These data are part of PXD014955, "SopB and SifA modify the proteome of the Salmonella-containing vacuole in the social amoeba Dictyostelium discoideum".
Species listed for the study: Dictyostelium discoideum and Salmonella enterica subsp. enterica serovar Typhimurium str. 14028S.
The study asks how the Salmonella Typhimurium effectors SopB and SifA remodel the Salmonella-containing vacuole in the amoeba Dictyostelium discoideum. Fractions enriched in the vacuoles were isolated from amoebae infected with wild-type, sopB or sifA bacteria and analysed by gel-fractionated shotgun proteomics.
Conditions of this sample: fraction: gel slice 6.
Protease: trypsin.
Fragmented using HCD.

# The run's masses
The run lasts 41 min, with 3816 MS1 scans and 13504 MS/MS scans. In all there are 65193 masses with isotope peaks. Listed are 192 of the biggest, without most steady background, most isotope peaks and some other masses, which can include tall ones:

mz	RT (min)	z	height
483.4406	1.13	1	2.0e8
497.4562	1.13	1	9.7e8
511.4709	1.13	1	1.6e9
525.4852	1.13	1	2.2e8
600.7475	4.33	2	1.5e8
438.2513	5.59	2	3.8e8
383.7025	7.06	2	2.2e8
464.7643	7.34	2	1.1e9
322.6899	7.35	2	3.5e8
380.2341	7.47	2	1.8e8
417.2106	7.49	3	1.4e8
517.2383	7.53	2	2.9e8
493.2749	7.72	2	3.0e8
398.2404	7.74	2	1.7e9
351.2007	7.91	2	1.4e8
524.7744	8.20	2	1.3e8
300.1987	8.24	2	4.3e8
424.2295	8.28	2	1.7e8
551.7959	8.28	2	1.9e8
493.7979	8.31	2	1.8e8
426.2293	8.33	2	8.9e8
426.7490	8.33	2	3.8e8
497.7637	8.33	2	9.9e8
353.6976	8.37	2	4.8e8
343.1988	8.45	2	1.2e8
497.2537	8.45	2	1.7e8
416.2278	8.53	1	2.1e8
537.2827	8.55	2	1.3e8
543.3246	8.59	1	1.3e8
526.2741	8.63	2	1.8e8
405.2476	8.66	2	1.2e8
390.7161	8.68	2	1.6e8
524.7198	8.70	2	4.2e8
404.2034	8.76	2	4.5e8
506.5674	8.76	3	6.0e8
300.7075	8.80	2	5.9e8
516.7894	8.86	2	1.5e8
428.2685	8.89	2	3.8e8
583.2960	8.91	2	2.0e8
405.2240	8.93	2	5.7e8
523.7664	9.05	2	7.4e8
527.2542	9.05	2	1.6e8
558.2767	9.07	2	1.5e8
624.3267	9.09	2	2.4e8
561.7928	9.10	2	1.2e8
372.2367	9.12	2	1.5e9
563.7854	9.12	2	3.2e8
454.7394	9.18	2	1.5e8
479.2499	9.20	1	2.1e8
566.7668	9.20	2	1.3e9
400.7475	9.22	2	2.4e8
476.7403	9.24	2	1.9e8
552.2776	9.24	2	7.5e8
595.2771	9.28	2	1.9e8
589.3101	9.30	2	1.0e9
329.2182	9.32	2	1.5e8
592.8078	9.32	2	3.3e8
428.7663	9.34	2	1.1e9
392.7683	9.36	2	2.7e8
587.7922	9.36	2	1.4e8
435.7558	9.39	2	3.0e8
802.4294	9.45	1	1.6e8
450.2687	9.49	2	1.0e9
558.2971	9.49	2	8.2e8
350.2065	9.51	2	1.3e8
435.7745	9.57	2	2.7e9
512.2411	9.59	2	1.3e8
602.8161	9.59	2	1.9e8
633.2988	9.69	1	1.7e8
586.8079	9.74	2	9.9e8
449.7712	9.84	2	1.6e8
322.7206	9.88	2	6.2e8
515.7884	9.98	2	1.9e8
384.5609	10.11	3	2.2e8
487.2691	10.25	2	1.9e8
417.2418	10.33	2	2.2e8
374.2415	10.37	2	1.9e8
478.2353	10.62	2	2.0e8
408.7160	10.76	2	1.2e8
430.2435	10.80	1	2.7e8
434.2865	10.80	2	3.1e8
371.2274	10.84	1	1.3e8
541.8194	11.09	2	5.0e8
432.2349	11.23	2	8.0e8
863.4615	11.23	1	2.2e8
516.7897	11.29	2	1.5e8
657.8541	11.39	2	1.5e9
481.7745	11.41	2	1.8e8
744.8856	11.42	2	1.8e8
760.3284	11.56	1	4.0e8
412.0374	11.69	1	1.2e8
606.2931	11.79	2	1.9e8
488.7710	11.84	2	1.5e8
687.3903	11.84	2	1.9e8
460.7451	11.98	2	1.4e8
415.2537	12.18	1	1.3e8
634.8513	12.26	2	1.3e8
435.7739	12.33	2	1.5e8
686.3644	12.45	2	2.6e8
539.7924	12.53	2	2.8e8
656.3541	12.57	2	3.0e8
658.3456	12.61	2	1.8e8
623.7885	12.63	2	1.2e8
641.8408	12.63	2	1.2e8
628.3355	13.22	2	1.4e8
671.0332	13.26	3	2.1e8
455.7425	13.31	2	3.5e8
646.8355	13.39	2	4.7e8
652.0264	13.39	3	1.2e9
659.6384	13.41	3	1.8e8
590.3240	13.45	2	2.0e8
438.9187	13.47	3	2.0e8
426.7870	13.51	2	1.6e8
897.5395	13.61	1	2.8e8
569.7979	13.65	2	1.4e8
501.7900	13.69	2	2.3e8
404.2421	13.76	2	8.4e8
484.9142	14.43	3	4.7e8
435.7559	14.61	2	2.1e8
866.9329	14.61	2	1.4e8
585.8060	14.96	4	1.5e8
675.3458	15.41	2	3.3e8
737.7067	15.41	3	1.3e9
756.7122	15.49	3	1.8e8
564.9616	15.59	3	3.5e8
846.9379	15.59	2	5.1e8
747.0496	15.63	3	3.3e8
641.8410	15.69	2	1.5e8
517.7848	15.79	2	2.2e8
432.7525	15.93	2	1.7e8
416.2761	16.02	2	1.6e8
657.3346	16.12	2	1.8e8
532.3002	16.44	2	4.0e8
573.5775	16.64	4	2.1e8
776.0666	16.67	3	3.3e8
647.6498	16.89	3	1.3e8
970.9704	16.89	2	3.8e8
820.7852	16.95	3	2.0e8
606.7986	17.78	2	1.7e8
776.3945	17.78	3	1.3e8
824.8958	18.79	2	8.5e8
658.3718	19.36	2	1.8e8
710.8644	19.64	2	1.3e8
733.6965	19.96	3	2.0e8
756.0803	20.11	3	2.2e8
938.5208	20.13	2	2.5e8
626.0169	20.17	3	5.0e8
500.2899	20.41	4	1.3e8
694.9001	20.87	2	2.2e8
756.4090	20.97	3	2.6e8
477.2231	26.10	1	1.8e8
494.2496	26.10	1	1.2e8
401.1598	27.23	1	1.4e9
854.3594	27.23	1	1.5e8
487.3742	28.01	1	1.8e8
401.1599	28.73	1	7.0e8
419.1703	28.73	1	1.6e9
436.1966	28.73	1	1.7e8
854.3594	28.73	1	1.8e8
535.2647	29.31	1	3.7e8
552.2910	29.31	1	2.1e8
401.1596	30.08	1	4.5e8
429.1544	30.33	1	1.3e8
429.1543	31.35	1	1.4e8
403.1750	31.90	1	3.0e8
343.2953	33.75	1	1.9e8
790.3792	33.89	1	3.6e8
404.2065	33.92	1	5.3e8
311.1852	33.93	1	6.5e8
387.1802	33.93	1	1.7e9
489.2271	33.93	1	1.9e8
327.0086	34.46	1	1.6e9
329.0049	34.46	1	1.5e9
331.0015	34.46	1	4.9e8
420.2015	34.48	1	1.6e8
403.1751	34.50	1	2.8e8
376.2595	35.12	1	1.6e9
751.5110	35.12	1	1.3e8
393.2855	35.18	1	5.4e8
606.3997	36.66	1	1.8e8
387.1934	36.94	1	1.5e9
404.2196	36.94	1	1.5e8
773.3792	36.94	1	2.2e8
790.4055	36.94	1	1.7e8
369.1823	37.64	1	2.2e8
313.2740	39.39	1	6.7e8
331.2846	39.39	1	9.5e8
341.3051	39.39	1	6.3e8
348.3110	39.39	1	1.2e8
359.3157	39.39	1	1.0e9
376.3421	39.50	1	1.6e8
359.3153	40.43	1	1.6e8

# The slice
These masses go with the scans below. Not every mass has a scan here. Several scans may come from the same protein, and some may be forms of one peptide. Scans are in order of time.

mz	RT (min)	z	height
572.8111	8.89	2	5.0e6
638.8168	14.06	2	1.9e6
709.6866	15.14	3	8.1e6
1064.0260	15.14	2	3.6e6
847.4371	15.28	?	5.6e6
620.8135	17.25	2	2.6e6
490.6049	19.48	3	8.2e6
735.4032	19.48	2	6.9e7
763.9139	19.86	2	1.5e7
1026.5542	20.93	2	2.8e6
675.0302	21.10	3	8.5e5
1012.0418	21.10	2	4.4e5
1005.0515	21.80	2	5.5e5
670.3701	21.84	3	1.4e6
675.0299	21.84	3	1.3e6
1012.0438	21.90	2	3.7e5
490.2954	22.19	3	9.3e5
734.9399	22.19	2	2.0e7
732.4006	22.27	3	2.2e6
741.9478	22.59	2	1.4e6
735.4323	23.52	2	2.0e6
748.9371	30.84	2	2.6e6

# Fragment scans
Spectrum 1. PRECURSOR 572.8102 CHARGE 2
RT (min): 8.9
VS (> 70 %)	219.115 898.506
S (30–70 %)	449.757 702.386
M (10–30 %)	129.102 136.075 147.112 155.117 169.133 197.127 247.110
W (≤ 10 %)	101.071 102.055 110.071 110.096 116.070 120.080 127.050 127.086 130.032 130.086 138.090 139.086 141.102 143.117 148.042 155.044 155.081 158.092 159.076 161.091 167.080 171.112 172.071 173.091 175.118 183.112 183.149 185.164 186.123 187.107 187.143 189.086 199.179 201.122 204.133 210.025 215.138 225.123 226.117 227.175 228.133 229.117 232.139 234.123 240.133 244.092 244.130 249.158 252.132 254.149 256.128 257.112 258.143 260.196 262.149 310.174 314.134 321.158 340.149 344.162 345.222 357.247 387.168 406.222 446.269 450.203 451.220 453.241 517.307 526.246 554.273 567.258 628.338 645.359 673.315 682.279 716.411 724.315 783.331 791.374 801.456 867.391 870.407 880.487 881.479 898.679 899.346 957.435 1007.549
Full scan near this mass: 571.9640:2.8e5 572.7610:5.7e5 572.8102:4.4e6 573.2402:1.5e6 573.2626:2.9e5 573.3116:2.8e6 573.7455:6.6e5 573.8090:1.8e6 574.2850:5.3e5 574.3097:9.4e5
Candidate: M[+15.9949]VPVGQATLGR, almost certain, 99%
Peak annotations:
imm Q	101.071
internal-LG-CO	143.117
internal-AT-H2O	155.081
y1-NH3	158.092
internal-VP-CO	169.133
internal-LG	171.112
internal-AT	173.091
y1	175.118
b2-CH4SO	183.112
internal-TL-CO	187.143
internal-VP	197.127
internal-TL	215.138
a2	219.115
y2	232.139
b2	247.110
internal-PVG	254.149
b3	344.162
y3	345.222
y4	446.269
y9 2+	449.757
internal-PVGQA	453.241
y5	517.307
y6-NH3	628.338
y6	645.359
y7	702.386
y8	801.456
y9-NH3	881.479
y9	898.506

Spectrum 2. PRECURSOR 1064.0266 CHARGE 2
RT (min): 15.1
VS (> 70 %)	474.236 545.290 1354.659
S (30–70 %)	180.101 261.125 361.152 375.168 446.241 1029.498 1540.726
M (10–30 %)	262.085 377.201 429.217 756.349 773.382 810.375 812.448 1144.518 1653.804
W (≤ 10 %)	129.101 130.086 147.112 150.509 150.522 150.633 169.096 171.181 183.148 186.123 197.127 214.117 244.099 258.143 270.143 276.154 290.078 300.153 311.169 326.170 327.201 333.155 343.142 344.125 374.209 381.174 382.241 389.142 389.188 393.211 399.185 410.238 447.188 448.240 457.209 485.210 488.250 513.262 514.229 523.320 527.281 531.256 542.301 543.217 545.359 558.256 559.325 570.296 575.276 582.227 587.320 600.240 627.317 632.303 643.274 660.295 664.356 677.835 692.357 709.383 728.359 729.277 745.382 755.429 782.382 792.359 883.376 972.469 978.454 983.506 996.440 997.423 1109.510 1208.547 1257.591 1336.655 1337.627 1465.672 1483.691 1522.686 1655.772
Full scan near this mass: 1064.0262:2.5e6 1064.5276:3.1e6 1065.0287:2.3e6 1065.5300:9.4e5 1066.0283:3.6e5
Candidate: IM[+15.9949]NVIGEPIDGC[+57.0215]GPIPATEK, almost certain, 99%
Peak annotations:
y1-H2O	129.101
y1-NH3	130.086
y1	147.112
internal-PA	169.096
internal-NV-CO	186.123
b2-CH4SO	197.127
internal-NV	214.117
y2-H2O	258.143
b2	261.125
internal-M[+15.9949]N	262.085
internal-PAT	270.143
y2	276.154
internal-IGE	300.153
b3-CH4SO	311.169
internal-PID	326.170
internal-NVI	327.201
internal-M[+15.9949]NV	361.152
b3	375.168
y3	377.201
internal-PATE	399.185
b4-CH4SO	410.238
a4	446.241
y4	448.240
b4-NH3	457.209
b4	474.236
b5-CH4SO	523.320
y5-H2O	527.281
internal-PIDGC[+57.0215]	543.217
y5	545.290
a5	559.325
b5-NH3	570.296
b5	587.320
internal-PIDGC[+57.0215]G	600.240
b6-NH3	627.317
y13 2+	677.835
b7-CH4SO	709.383
a7	745.382
y7	755.429
b7-NH3	756.349
b7	773.382
y8	812.448
y9	972.469
y10	1029.498
y11	1144.518
y13-H2O	1336.655
y13-NH3	1337.627
y13	1354.659
y14	1483.691
y15	1540.726
y16	1653.804

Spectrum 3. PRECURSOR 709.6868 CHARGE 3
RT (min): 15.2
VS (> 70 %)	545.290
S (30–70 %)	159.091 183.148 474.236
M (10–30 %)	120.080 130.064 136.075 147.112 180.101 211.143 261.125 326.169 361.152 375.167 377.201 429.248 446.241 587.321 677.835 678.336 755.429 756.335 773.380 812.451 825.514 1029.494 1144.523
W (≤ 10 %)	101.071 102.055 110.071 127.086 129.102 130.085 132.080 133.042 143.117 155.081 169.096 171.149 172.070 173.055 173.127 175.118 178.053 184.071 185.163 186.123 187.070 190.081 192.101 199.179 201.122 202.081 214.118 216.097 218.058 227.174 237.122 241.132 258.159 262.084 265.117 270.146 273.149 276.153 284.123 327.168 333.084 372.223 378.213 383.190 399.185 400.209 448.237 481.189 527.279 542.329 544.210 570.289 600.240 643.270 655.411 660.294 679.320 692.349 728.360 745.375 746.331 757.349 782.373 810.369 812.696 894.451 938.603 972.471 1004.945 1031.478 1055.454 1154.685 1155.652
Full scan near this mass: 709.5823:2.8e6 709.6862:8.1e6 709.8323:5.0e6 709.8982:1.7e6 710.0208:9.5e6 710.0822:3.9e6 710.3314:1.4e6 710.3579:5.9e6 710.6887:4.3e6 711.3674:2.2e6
The same neutral mass as scan 2, in a different charge state and at about the same time. The peaks in common include that scan's y4, y5, y7, y8, y9, y10, y11 and y13 2+.
Candidate: IM[+15.9949]NVIGEPIDGC[+57.0215]GPIPATEK, almost certain, 99%
Peak annotations:
imm E	102.055
y1-H2O	129.102
y1-NH3	130.085
imm C(cam)	133.042
y1	147.112
y3-H2O 2+	180.101
b2	261.125
y5 2+	273.149
y2	276.153
internal-GEP	284.123
internal-PID	326.169
internal-DGC[+57.0215]	333.084
internal-M[+15.9949]NV	361.152
b3	375.167
y3	377.201
y7 2+	378.213
internal-PIDG	383.190
internal-PATE	399.185
a4	446.241
y4	448.237
b4	474.236
y5-H2O	527.279
y5	545.290
b5-NH3	570.289
b5	587.321
internal-PIDGC[+57.0215]G	600.240
y13 2+	677.835
y13 2+ iso1	678.336
y7	755.429
b7	773.380
y8	812.451
y9	972.471
y10	1029.494
y11	1144.523

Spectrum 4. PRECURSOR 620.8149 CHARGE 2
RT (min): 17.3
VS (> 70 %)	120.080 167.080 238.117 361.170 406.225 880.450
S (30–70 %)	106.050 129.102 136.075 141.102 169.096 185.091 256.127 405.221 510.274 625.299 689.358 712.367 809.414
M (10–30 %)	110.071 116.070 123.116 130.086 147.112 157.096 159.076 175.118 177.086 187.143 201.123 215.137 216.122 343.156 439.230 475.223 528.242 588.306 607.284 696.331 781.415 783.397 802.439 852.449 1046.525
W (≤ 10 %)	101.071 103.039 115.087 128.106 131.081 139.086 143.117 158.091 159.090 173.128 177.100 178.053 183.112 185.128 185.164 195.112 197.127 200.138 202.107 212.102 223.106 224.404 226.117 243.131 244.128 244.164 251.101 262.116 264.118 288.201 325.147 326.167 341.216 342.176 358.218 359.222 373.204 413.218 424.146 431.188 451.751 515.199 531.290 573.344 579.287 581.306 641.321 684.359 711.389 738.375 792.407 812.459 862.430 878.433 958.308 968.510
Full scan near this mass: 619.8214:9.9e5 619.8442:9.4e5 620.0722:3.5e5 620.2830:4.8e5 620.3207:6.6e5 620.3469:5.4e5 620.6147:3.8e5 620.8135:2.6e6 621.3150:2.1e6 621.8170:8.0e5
Candidate: APPPFADLAPSAS, almost certain, 99%
Peak annotations:
y1	106.050
imm F	120.080
a2	141.102
y2-H2O	159.076
b2	169.096
y2	177.086
internal-APS-H2O	238.117
internal-APS	256.127
y3	264.118
y4-H2O	343.156
y4	361.170
internal-PPFA	413.218
internal-PFAD	431.188
internal-PPPF	439.230
b5	510.274
internal-PPFAD	528.242
b6	581.306
internal-PPPFAD	625.299
b7	696.331
b8	809.414
b9-H2O	862.430
y9	878.433
b9	880.450
b11-H2O	1046.525

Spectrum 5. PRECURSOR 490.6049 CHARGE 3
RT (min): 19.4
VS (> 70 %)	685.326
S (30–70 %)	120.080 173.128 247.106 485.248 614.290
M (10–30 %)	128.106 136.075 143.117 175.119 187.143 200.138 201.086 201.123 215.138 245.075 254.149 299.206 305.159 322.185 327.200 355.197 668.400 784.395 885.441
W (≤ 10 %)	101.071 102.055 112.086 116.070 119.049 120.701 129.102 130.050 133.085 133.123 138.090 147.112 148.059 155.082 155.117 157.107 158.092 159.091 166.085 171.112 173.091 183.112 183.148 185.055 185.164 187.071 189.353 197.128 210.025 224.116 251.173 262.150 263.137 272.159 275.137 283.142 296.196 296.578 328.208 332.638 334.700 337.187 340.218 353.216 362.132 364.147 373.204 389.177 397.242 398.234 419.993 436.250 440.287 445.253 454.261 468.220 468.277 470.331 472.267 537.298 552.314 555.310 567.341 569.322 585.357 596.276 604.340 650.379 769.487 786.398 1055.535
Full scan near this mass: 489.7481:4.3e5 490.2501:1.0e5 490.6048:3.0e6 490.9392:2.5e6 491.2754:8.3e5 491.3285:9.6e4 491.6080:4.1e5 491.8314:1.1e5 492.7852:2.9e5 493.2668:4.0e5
Candidate: VTLTGLTVAEYFR, almost certain, 99%
Peak annotations:
imm E	102.055
imm R-NH3	112.086
imm F	120.080
imm Y	136.075
internal-GL-CO	143.117
y1-H2O	157.107
y1-NH3	158.092
internal-GL	171.112
internal-AE-CO	173.091
a2	173.128
y1	175.119
b2-H2O	183.112
internal-TL-CO	187.143
internal-TL-H2O	197.128
internal-AE	201.086
b2	201.123
internal-TL	215.138
internal-LTG-H2O	254.149
internal-LTG	272.159
b3-H2O	296.196
y2-NH3	305.159
y2	322.185
internal-AEY	364.147
internal-TLTG	373.204
b4-H2O	397.242
b5-H2O	454.261
y3-NH3	468.220
y3	485.248
b6-H2O	567.341
b6	585.357
y4-H2O	596.276
y4	614.290
b7-H2O	668.400
y5	685.326
y6	784.395
y7	885.441

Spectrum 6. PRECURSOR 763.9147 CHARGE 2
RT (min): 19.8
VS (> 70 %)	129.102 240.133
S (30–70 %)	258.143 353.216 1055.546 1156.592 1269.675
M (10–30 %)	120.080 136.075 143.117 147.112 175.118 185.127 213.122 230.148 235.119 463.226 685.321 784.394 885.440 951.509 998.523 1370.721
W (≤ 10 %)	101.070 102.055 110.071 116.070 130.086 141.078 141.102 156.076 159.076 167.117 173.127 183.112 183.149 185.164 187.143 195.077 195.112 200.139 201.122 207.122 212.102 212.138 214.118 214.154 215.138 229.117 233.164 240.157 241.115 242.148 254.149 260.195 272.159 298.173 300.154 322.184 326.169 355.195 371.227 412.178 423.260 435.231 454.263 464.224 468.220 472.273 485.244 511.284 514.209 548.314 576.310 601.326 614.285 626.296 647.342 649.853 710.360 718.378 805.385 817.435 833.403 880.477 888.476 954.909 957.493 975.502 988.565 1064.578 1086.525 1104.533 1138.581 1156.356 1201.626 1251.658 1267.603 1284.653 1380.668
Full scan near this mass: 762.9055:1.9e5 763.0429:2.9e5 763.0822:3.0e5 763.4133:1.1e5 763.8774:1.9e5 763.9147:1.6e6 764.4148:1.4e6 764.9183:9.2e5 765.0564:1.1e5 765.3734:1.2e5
Compared with scan 5, this peptide measures about 57.02 Da heavier. The peaks in common include that scan's y1, y2, y3, y4, y5, y6 and y7. Shifted by that mass: scan 5's b2 to 258.143.
Candidate: [+57.0215]-VTLTGLTVAEYFR, more likely than not, 80% or something unlisted, less likely, 20%
Peak annotations:
imm E	102.055
imm F	120.080
a1	129.102
imm Y	136.075
internal-TG	159.076
internal-TV-CO	173.127
y1	175.118
internal-TV-H2O	183.112
internal-TL-CO	187.143
internal-TV	201.122
internal-TL	215.138
a2	230.148
b2-H2O	240.133
internal-LTG-H2O	254.149
b2	258.143
internal-LTG	272.159
internal-VAE	300.154
y2	322.184
b3-H2O	353.216
b3	371.227
b4-H2O	454.263
y3-NH3	468.220
b4	472.273
y3	485.244
b5-H2O	511.284
y4	614.285
y5	685.321
y6	784.394
y7	885.440
y8	998.523
y9	1055.546
y10-H2O	1138.581
y10	1156.592
y11-H2O	1251.658
y11	1269.675
y12	1370.721

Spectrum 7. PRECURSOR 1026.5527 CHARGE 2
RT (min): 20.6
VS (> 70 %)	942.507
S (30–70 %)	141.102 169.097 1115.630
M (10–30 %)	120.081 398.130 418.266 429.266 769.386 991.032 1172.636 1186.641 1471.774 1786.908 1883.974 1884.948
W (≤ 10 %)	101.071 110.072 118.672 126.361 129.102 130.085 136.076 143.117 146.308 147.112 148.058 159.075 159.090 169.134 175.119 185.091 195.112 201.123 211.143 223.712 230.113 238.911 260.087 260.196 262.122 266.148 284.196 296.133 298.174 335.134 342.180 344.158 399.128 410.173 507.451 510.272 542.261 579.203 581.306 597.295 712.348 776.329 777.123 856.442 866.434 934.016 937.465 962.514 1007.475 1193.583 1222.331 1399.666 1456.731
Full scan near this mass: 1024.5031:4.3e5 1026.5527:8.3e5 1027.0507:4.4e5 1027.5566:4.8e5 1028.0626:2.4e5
Relative to scan 4, this peptide measures about 811.48 Da heavier. The peaks in common include that scan's b2, b5 and b6.
Candidate: APPPFAD[+57.0215]LAPSASILETGIK, more likely than not, 75% or something unlisted, less likely, 25%
Peak annotations:
imm F	120.081
y1-H2O	129.102
y1-NH3	130.085
a2	141.102
y1	147.112
internal-SA	159.075
b2	169.097
internal-PS	185.091
internal-PP	195.112
internal-SI	201.123
y2	260.196
b3	266.148
internal-PPF	342.180
y4	418.266
b5	510.272
b6	581.306
b8	866.434
b9	937.465
y18 2+	942.507
y19 2+	991.032
y11	1115.630
y14	1471.774
y18	1883.974

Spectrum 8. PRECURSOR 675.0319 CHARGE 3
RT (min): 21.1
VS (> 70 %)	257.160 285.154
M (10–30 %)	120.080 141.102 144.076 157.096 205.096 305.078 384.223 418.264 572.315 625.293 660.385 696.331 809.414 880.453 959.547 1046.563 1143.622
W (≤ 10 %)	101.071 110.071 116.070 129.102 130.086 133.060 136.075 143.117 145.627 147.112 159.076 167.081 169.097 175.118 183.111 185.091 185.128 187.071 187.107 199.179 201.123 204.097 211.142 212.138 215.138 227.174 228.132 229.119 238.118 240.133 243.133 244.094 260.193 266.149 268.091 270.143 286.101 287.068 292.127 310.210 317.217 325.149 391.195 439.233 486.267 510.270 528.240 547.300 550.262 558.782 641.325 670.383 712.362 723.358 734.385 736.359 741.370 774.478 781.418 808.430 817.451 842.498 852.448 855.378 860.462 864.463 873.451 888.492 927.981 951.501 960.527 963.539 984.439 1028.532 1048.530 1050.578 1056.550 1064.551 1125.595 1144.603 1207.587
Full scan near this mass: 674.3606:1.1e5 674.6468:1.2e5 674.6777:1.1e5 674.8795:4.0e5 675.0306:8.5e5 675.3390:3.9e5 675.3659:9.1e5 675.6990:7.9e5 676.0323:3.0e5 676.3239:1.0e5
Relative to scan 4, this peptide measures about 782.46 Da heavier. Shared peaks include scan 4's b2, b5, b7, b8 and b9. Shifted by that mass: scan 4's y1 to 888.492 (y8 here), y2 to 959.547 (y9 here), y3 to 1046.563 (y10 here), y4 to 1143.622 (y11 here).
Candidate: APPPFADLAPSAS[+27.9949]ILETGIK, highly likely, 85% or something unlisted, less likely, 15%
Peak annotations:
imm F	120.080
y1-H2O	129.102
y1-NH3	130.086
a2	141.102
y1	147.112
b2	169.097
y4-NH3 2+	201.123
y2	260.193
b3	266.149
y3	317.217
y4	418.264
internal-PPPF	439.233
b5	510.270
internal-PPFAD	528.240
y5	547.300
y11 2+	572.315
internal-PPPFAD	625.293
internal-PPFADL	641.325
y6	660.385
b7	696.331
a8	781.418
b8	809.414
b9	880.453
y8	888.492
y18 2+	927.981
y9	959.547
y10	1046.563
y11-H2O	1125.595
y11	1143.622

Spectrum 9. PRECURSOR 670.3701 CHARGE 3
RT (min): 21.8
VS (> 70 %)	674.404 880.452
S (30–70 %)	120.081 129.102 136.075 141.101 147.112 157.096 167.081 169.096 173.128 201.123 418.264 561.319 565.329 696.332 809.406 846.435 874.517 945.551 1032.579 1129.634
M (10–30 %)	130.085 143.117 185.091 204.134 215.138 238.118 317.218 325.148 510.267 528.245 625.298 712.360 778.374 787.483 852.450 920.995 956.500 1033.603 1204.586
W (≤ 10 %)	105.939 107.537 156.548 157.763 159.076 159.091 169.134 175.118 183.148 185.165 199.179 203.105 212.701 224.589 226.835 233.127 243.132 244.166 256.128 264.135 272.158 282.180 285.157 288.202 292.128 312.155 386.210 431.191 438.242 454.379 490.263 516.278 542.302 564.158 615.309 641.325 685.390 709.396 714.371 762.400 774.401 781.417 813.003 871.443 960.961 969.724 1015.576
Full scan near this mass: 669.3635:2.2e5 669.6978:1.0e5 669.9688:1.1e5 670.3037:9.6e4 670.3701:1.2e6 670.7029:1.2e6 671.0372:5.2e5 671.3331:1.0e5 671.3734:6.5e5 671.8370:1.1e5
Relative to scan 8, the neutral mass is about 13.99 Da lighter. Recurring here: that scan's b2, b5, b7, b8, b9, y1, y3 and y4. Moved by the same mass, divided by the ion's charge: that scan's y8 to 874.517, y9 to 945.551, y10 to 1032.579, y11 to 1129.634, y11 2+ to 565.329.
Candidate: APPPFADLAPSASILE[+14.0157]TGIK, highly likely, 90%
Peak annotations:
imm F	120.081
y1-H2O	129.102
y1-NH3	130.085
a2	141.101
y1	147.112
internal-PS-CO	157.096
internal-SA	159.076
internal-PS-H2O	167.081
b2	169.096
internal-PS	185.091
y4-NH3 2+	201.123
internal-APS-H2O	238.118
internal-APS	256.128
y5-H2O 2+	272.158
internal-LAP	282.180
y3	317.218
y4	418.264
internal-PFAD	431.191
b5	510.267
internal-PPFAD	528.245
y5	561.319
y11 2+	565.329
internal-PFADLA	615.309
internal-PPPFAD	625.298
internal-PPFADL	641.325
y6	674.404
b7	696.332
a8	781.417
y7	787.483
b8	809.406
a9	852.450
y8	874.517
b9	880.452
y18 2+	920.995
y9	945.551
y10-NH3	1015.576
y10	1032.579
y11	1129.634
b13-H2O	1204.586

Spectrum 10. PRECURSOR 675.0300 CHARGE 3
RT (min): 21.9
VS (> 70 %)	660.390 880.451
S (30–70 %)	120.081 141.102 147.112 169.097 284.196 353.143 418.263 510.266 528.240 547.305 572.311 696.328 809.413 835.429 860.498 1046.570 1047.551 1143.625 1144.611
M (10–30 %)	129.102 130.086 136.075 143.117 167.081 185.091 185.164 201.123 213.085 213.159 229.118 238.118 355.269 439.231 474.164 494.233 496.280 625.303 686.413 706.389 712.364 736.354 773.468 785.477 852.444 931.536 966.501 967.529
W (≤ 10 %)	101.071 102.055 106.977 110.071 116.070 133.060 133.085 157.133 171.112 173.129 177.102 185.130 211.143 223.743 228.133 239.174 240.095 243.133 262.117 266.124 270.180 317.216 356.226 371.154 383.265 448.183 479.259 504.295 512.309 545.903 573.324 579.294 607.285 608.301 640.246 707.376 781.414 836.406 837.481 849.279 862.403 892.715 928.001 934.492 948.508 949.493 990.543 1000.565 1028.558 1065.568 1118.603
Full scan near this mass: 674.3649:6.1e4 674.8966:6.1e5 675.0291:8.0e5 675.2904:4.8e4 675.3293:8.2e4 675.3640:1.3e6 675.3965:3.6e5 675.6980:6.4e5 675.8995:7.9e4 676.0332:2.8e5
Same precursor as scan 8. A modification may sit on another residue here, which would move the fragments between the two sites. The peaks in common include that scan's y3, y4, y5, y6, y10, y11, y11 2+ and y18 2+.
Candidate: APPPFADLAPS[+27.9949]ASILETGIK, highly likely, 90%
Peak annotations:
imm E	102.055
imm F	120.081
y1-H2O	129.102
y1-NH3	130.086
a2	141.102
internal-GI-CO	143.117
y1	147.112
b2	169.097
internal-GI	171.112
internal-PS[+27.9949]-CO	185.091
y4-NH3 2+	201.123
internal-PS[+27.9949]	213.085
internal-DL	229.118
internal-LE	243.133
y3	317.216
internal-PS[+27.9949]AS	371.154
y4	418.263
internal-PPPF	439.231
b5	510.266
internal-PPFAD	528.240
y5	547.305
y11 2+	572.311
y6	660.390
b7	696.328
y7	773.468
a8	781.414
b8	809.413
y8	860.498
b9	880.451
y18 2+	928.001
y9	931.536
y19-H2O 2+	967.529
y10-H2O	1028.558
y10	1046.570
y11	1143.625

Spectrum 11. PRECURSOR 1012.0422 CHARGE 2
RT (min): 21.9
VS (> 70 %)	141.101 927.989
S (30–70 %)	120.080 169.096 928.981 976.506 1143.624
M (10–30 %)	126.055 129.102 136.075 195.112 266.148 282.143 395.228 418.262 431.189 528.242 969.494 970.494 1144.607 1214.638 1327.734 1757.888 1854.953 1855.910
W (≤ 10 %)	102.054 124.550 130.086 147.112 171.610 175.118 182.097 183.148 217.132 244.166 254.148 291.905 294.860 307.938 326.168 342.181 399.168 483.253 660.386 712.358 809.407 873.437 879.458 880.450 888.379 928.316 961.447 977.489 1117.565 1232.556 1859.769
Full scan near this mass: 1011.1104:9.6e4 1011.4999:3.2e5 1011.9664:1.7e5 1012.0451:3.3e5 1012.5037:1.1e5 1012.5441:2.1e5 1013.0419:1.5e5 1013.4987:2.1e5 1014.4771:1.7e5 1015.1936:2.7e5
Candidate: APPPFADLAPSAS[+27.9949]ILETGIK, less likely, 25% or APPPFADLAPS[+27.9949]ASILETGIK, less likely, 15% or something unlisted, about even, 60%
Peak annotations, taking the likeliest candidate:
imm E	102.054
imm F	120.080
y1-H2O	129.102
y1-NH3	130.086
a2	141.101
y1	147.112
b2	169.096
internal-PP	195.112
b3	266.148
y4	418.262
internal-PFAD	431.189
internal-PPFAD	528.242
y6	660.386
b8	809.407
y17 2+	879.458
b9	880.450
y18 2+	927.989
y19 2+	976.506
b10	977.489
b12-H2O	1117.565
y11	1143.624
y12	1214.638
y13	1327.734
y17	1757.888
y18	1854.953

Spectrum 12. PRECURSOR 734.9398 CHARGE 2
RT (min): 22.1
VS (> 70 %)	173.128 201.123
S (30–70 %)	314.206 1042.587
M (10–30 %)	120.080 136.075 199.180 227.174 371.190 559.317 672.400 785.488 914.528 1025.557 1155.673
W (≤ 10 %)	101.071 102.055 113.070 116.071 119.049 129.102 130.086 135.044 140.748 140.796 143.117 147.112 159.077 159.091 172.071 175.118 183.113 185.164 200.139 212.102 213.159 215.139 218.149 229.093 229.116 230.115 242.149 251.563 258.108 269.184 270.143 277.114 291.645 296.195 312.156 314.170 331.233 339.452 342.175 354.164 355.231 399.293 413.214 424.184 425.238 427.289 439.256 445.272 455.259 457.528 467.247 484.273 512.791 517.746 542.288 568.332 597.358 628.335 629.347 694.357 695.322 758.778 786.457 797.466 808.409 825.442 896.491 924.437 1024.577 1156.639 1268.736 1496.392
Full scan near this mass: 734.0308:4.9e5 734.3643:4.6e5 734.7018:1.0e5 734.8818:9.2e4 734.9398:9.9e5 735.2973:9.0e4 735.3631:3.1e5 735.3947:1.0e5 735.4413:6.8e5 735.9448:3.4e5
Candidate: TVLIQELINNIAK, almost certain, 99%
Peak annotations:
imm Q	101.071
imm E	102.055
y1-H2O	129.102
y1-NH3	130.086
y1	147.112
a2	173.128
b2-H2O	183.113
internal-VL-CO	185.164
internal-LI-CO	199.180
y2-H2O	200.139
b2	201.123
internal-VL	213.159
y2	218.149
internal-LI	227.174
internal-NN	229.093
internal-IQ	242.149
internal-QE	258.108
b3-H2O	296.195
b3	314.206
y3	331.233
internal-INN	342.175
internal-LIQ	355.231
internal-IQE	371.190
a4	399.293
internal-NNIA	413.214
b4	427.289
y4	445.272
internal-LINN	455.259
internal-LIQE	484.273
y9-H2O 2+	512.791
y5-NH3	542.288
y5	559.317
y6	672.400
y7	785.488
b7	797.466
y8	914.528
y9-H2O	1024.577
y9-NH3	1025.557
y9	1042.587
y10	1155.673
y11	1268.736

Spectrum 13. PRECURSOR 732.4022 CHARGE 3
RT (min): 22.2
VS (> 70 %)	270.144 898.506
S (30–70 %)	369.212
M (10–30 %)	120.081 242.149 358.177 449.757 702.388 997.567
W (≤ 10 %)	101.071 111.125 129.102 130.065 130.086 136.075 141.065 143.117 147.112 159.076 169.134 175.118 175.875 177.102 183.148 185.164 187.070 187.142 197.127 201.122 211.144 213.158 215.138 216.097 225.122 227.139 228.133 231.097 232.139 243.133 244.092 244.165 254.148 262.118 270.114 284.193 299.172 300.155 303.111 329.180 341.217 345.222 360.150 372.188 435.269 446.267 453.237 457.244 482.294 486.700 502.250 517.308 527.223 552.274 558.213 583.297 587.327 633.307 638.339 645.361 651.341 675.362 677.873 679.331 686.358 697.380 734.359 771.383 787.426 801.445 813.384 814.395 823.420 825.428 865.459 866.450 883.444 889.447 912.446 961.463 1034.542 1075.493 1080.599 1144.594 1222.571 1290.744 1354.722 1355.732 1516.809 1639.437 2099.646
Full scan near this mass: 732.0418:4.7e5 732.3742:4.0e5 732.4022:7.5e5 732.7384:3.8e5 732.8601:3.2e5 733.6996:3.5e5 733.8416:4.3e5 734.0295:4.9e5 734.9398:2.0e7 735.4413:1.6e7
Against scan 1, this peptide measures about 1050.58 Da heavier. Recurring here: that scan's y3, y4, y5, y6, y7, y8, y9 and y9 2+.
Candidate: [+27.9949]-GALVLNTGSPLM[+15.9949]VPVGQATLGR, highly likely, 90%
Peak annotations:
imm Q	101.071
internal-TG-H2O	141.065
internal-TG	159.076
internal-VP-CO	169.134
y1	175.118
internal-PL-CO	183.148
internal-LV-CO	185.164
internal-TL-CO	187.142
internal-VP	197.127
internal-PL	211.144
internal-LV	213.158
internal-TL	215.138
internal-NT	216.097
internal-LN	228.133
y2	232.139
a3	242.149
internal-PVG	254.148
b3	270.144
internal-ALV	284.193
internal-LNT	329.180
a4	341.217
y3	345.222
internal-PLM[+15.9949]	358.177
internal-NTGS	360.150
b4	369.212
y4	446.267
y9 2+	449.757
internal-PLM[+15.9949]V	457.244
b5	482.294
y5	517.308
y6	645.361
y13 2+	677.873
b7	697.380
y7	702.388
y8	801.445
b9-H2O	823.420
y9	898.506
y10	997.567
b11-NH3	1034.542
y11	1144.594
y13-CH4SO	1290.744
y13	1354.722
y13 iso1	1355.732

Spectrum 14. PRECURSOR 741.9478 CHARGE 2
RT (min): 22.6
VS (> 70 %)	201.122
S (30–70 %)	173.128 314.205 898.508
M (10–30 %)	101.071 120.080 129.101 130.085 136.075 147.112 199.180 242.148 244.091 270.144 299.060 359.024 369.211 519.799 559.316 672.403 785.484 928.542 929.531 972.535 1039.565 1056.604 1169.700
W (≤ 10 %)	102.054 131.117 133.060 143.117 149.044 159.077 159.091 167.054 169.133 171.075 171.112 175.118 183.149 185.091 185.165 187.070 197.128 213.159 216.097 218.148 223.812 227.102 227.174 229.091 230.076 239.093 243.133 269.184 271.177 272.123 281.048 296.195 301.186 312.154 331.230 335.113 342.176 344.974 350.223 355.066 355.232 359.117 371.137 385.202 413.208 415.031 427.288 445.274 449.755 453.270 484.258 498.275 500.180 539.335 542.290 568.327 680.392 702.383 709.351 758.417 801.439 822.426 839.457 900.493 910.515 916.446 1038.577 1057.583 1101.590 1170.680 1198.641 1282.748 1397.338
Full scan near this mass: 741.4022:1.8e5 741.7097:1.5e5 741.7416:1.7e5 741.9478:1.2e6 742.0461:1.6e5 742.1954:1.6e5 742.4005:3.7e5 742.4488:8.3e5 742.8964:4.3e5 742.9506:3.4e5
Compared with scan 12, the neutral mass is about 14.02 Da heavier. Recurring here: scan 12's b4, y1, y2, y3, y4, y5, y6 and y7. Moved by the same mass: that scan's y8 to 928.542, y9 to 1056.604.
Candidate: TVLIQE[+14.0157]LINNIAK, highly likely, 90%
Peak annotations:
imm Q	101.071
y1-H2O	129.101
y1-NH3	130.085
y1	147.112
a2	173.128
internal-VL-CO	185.165
internal-LI-CO	199.180
b2	201.122
internal-VL	213.159
y2	218.148
internal-LI	227.174
internal-NN	229.091
internal-IQ	242.148
internal-QE[+14.0157]	272.123
b3-H2O	296.195
b3	314.205
y3	331.230
internal-INN	342.176
internal-LIQ	355.232
b4	427.288
y4	445.274
y9-H2O 2+	519.799
y5-NH3	542.290
y5	559.316
y6	672.403
b6-H2O	680.392
y7	785.484
y8	928.542
y9-H2O	1038.577
y9-NH3	1039.565
y9	1056.604

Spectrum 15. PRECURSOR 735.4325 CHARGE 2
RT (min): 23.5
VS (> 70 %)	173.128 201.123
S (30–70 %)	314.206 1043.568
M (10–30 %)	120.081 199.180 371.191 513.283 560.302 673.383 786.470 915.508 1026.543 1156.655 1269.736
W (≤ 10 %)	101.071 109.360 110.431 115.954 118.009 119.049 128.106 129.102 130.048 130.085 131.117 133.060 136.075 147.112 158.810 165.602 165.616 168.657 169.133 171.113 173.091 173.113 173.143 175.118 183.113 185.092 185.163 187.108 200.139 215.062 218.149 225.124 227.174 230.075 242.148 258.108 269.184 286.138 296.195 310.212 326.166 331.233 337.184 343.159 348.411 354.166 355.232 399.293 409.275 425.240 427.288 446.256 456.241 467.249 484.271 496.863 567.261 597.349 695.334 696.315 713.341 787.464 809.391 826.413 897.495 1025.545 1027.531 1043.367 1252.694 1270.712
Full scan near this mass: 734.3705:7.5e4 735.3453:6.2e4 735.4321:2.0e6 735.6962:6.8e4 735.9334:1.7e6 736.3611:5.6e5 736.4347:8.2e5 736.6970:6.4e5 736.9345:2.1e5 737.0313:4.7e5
Compared with scan 12, the neutral mass is about 0.99 Da heavier. Recurring here: scan 12's b2, b3, b4, y1, y2 and y3. Shifted by that mass: that scan's y4 to 446.256, y5 to 560.302, y6 to 673.383, y7 to 786.470, y8 to 915.508.
Candidate: TVLIQELINN[+0.9840]IAK, highly likely, 90% or TVLIQELIN[+0.9840]NIAK, less likely, 5%
Peak annotations, taking the likeliest candidate:
imm Q	101.071
y1-H2O	129.102
y1-NH3	130.085
y1	147.112
a2	173.128
b2-H2O	183.113
internal-LI-CO	199.180
y2-H2O	200.139
b2	201.123
y2	218.149
internal-LI	227.174
internal-NN[+0.9840]	230.075
internal-IQ	242.148
internal-QE	258.108
b3-H2O	296.195
b3	314.206
y3	331.233
internal-INN[+0.9840]	343.159
internal-LIQ	355.232
internal-IQE	371.191
a4	399.293
b4-H2O	409.275
b4	427.288
y4	446.256
internal-LINN[+0.9840]	456.241
internal-LIQE	484.271
y9-H2O 2+	513.283
y5	560.302
y6	673.383
y7	786.470
y8-H2O	897.495
y8	915.508
y9-H2O	1025.545
y9-NH3	1026.543
y9	1043.568
y10	1156.655
b11	1252.694
y11	1269.736

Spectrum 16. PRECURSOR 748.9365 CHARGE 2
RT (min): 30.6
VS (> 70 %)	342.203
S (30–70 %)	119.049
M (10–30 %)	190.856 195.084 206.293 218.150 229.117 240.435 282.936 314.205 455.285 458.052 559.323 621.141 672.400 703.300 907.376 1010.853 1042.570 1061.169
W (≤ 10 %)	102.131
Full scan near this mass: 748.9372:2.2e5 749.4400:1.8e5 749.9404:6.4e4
Relative to scan 12, this peptide measures about 27.99 Da heavier. Recurring here: scan 12's y2, y5, y6 and y9. Moved by the same mass: scan 12's b2 to 229.117, b3 to 342.203, b4 to 455.285.
Candidate: [+27.9949]-TVLIQELINNIAK, highly likely, 85% or something unlisted, less likely, 15%
Peak annotations:
y2	218.150
b2	229.117
a3	314.205
b3	342.203
b4	455.285
y5	559.323
y6	672.400
y9	1042.570

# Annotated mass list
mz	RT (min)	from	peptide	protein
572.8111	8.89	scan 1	M[+15.9949]VPVGQATLGR	atp5f1b
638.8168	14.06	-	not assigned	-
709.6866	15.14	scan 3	IM[+15.9949]NVIGEPIDGC[+57.0215]GPIPATEK	atp5f1b
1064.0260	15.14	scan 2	IM[+15.9949]NVIGEPIDGC[+57.0215]GPIPATEK	atp5f1b
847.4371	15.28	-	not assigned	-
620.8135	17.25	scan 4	APPPFADLAPSAS	atp5f1b
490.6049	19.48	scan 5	VTLTGLTVAEYFR	atp5f1b
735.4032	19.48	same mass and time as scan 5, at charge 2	VTLTGLTVAEYFR	atp5f1b
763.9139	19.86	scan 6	[+57.0215]-VTLTGLTVAEYFR (uncertain)	atp5f1b, if the peptide is right
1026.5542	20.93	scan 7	APPPFAD[+57.0215]LAPSASILETGIK (uncertain)	atp5f1b, if the peptide is right
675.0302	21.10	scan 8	APPPFADLAPSAS[+27.9949]ILETGIK	atp5f1b
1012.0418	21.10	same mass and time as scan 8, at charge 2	APPPFADLAPSAS[+27.9949]ILETGIK	atp5f1b
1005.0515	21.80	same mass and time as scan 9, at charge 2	APPPFADLAPSASILE[+14.0157]TGIK	atp5f1b
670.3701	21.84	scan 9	APPPFADLAPSASILE[+14.0157]TGIK	atp5f1b
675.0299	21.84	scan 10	APPPFADLAPS[+27.9949]ASILETGIK	atp5f1b
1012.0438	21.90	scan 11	APPPFADLAPSAS[+27.9949]ILETGIK (only a guess)	atp5f1b, if the peptide is right
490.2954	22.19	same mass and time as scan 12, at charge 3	TVLIQELINNIAK	atp5f1b
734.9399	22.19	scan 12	TVLIQELINNIAK	atp5f1b
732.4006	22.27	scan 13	[+27.9949]-GALVLNTGSPLM[+15.9949]VPVGQATLGR	atp5f1b
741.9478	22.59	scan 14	TVLIQE[+14.0157]LINNIAK	atp5f1b
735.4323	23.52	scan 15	TVLIQELINN[+0.9840]IAK (site uncertain)	atp5f1b
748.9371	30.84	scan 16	[+27.9949]-TVLIQELINNIAK	atp5f1b

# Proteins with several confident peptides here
- Scans 1, 2, 3, 4, 5, 8, 9, 10, 12, 13, 14, 15 and 16: 7 peptides of ATP synthase F(1) complex catalytic subunit beta, mitochondrial (atp5f1b, Q55CS9). These scans cover residues 172-213, 219-238, 263-275 and 332-344 of its 651 residues. Scans 6, 7 and 11 may belong here too.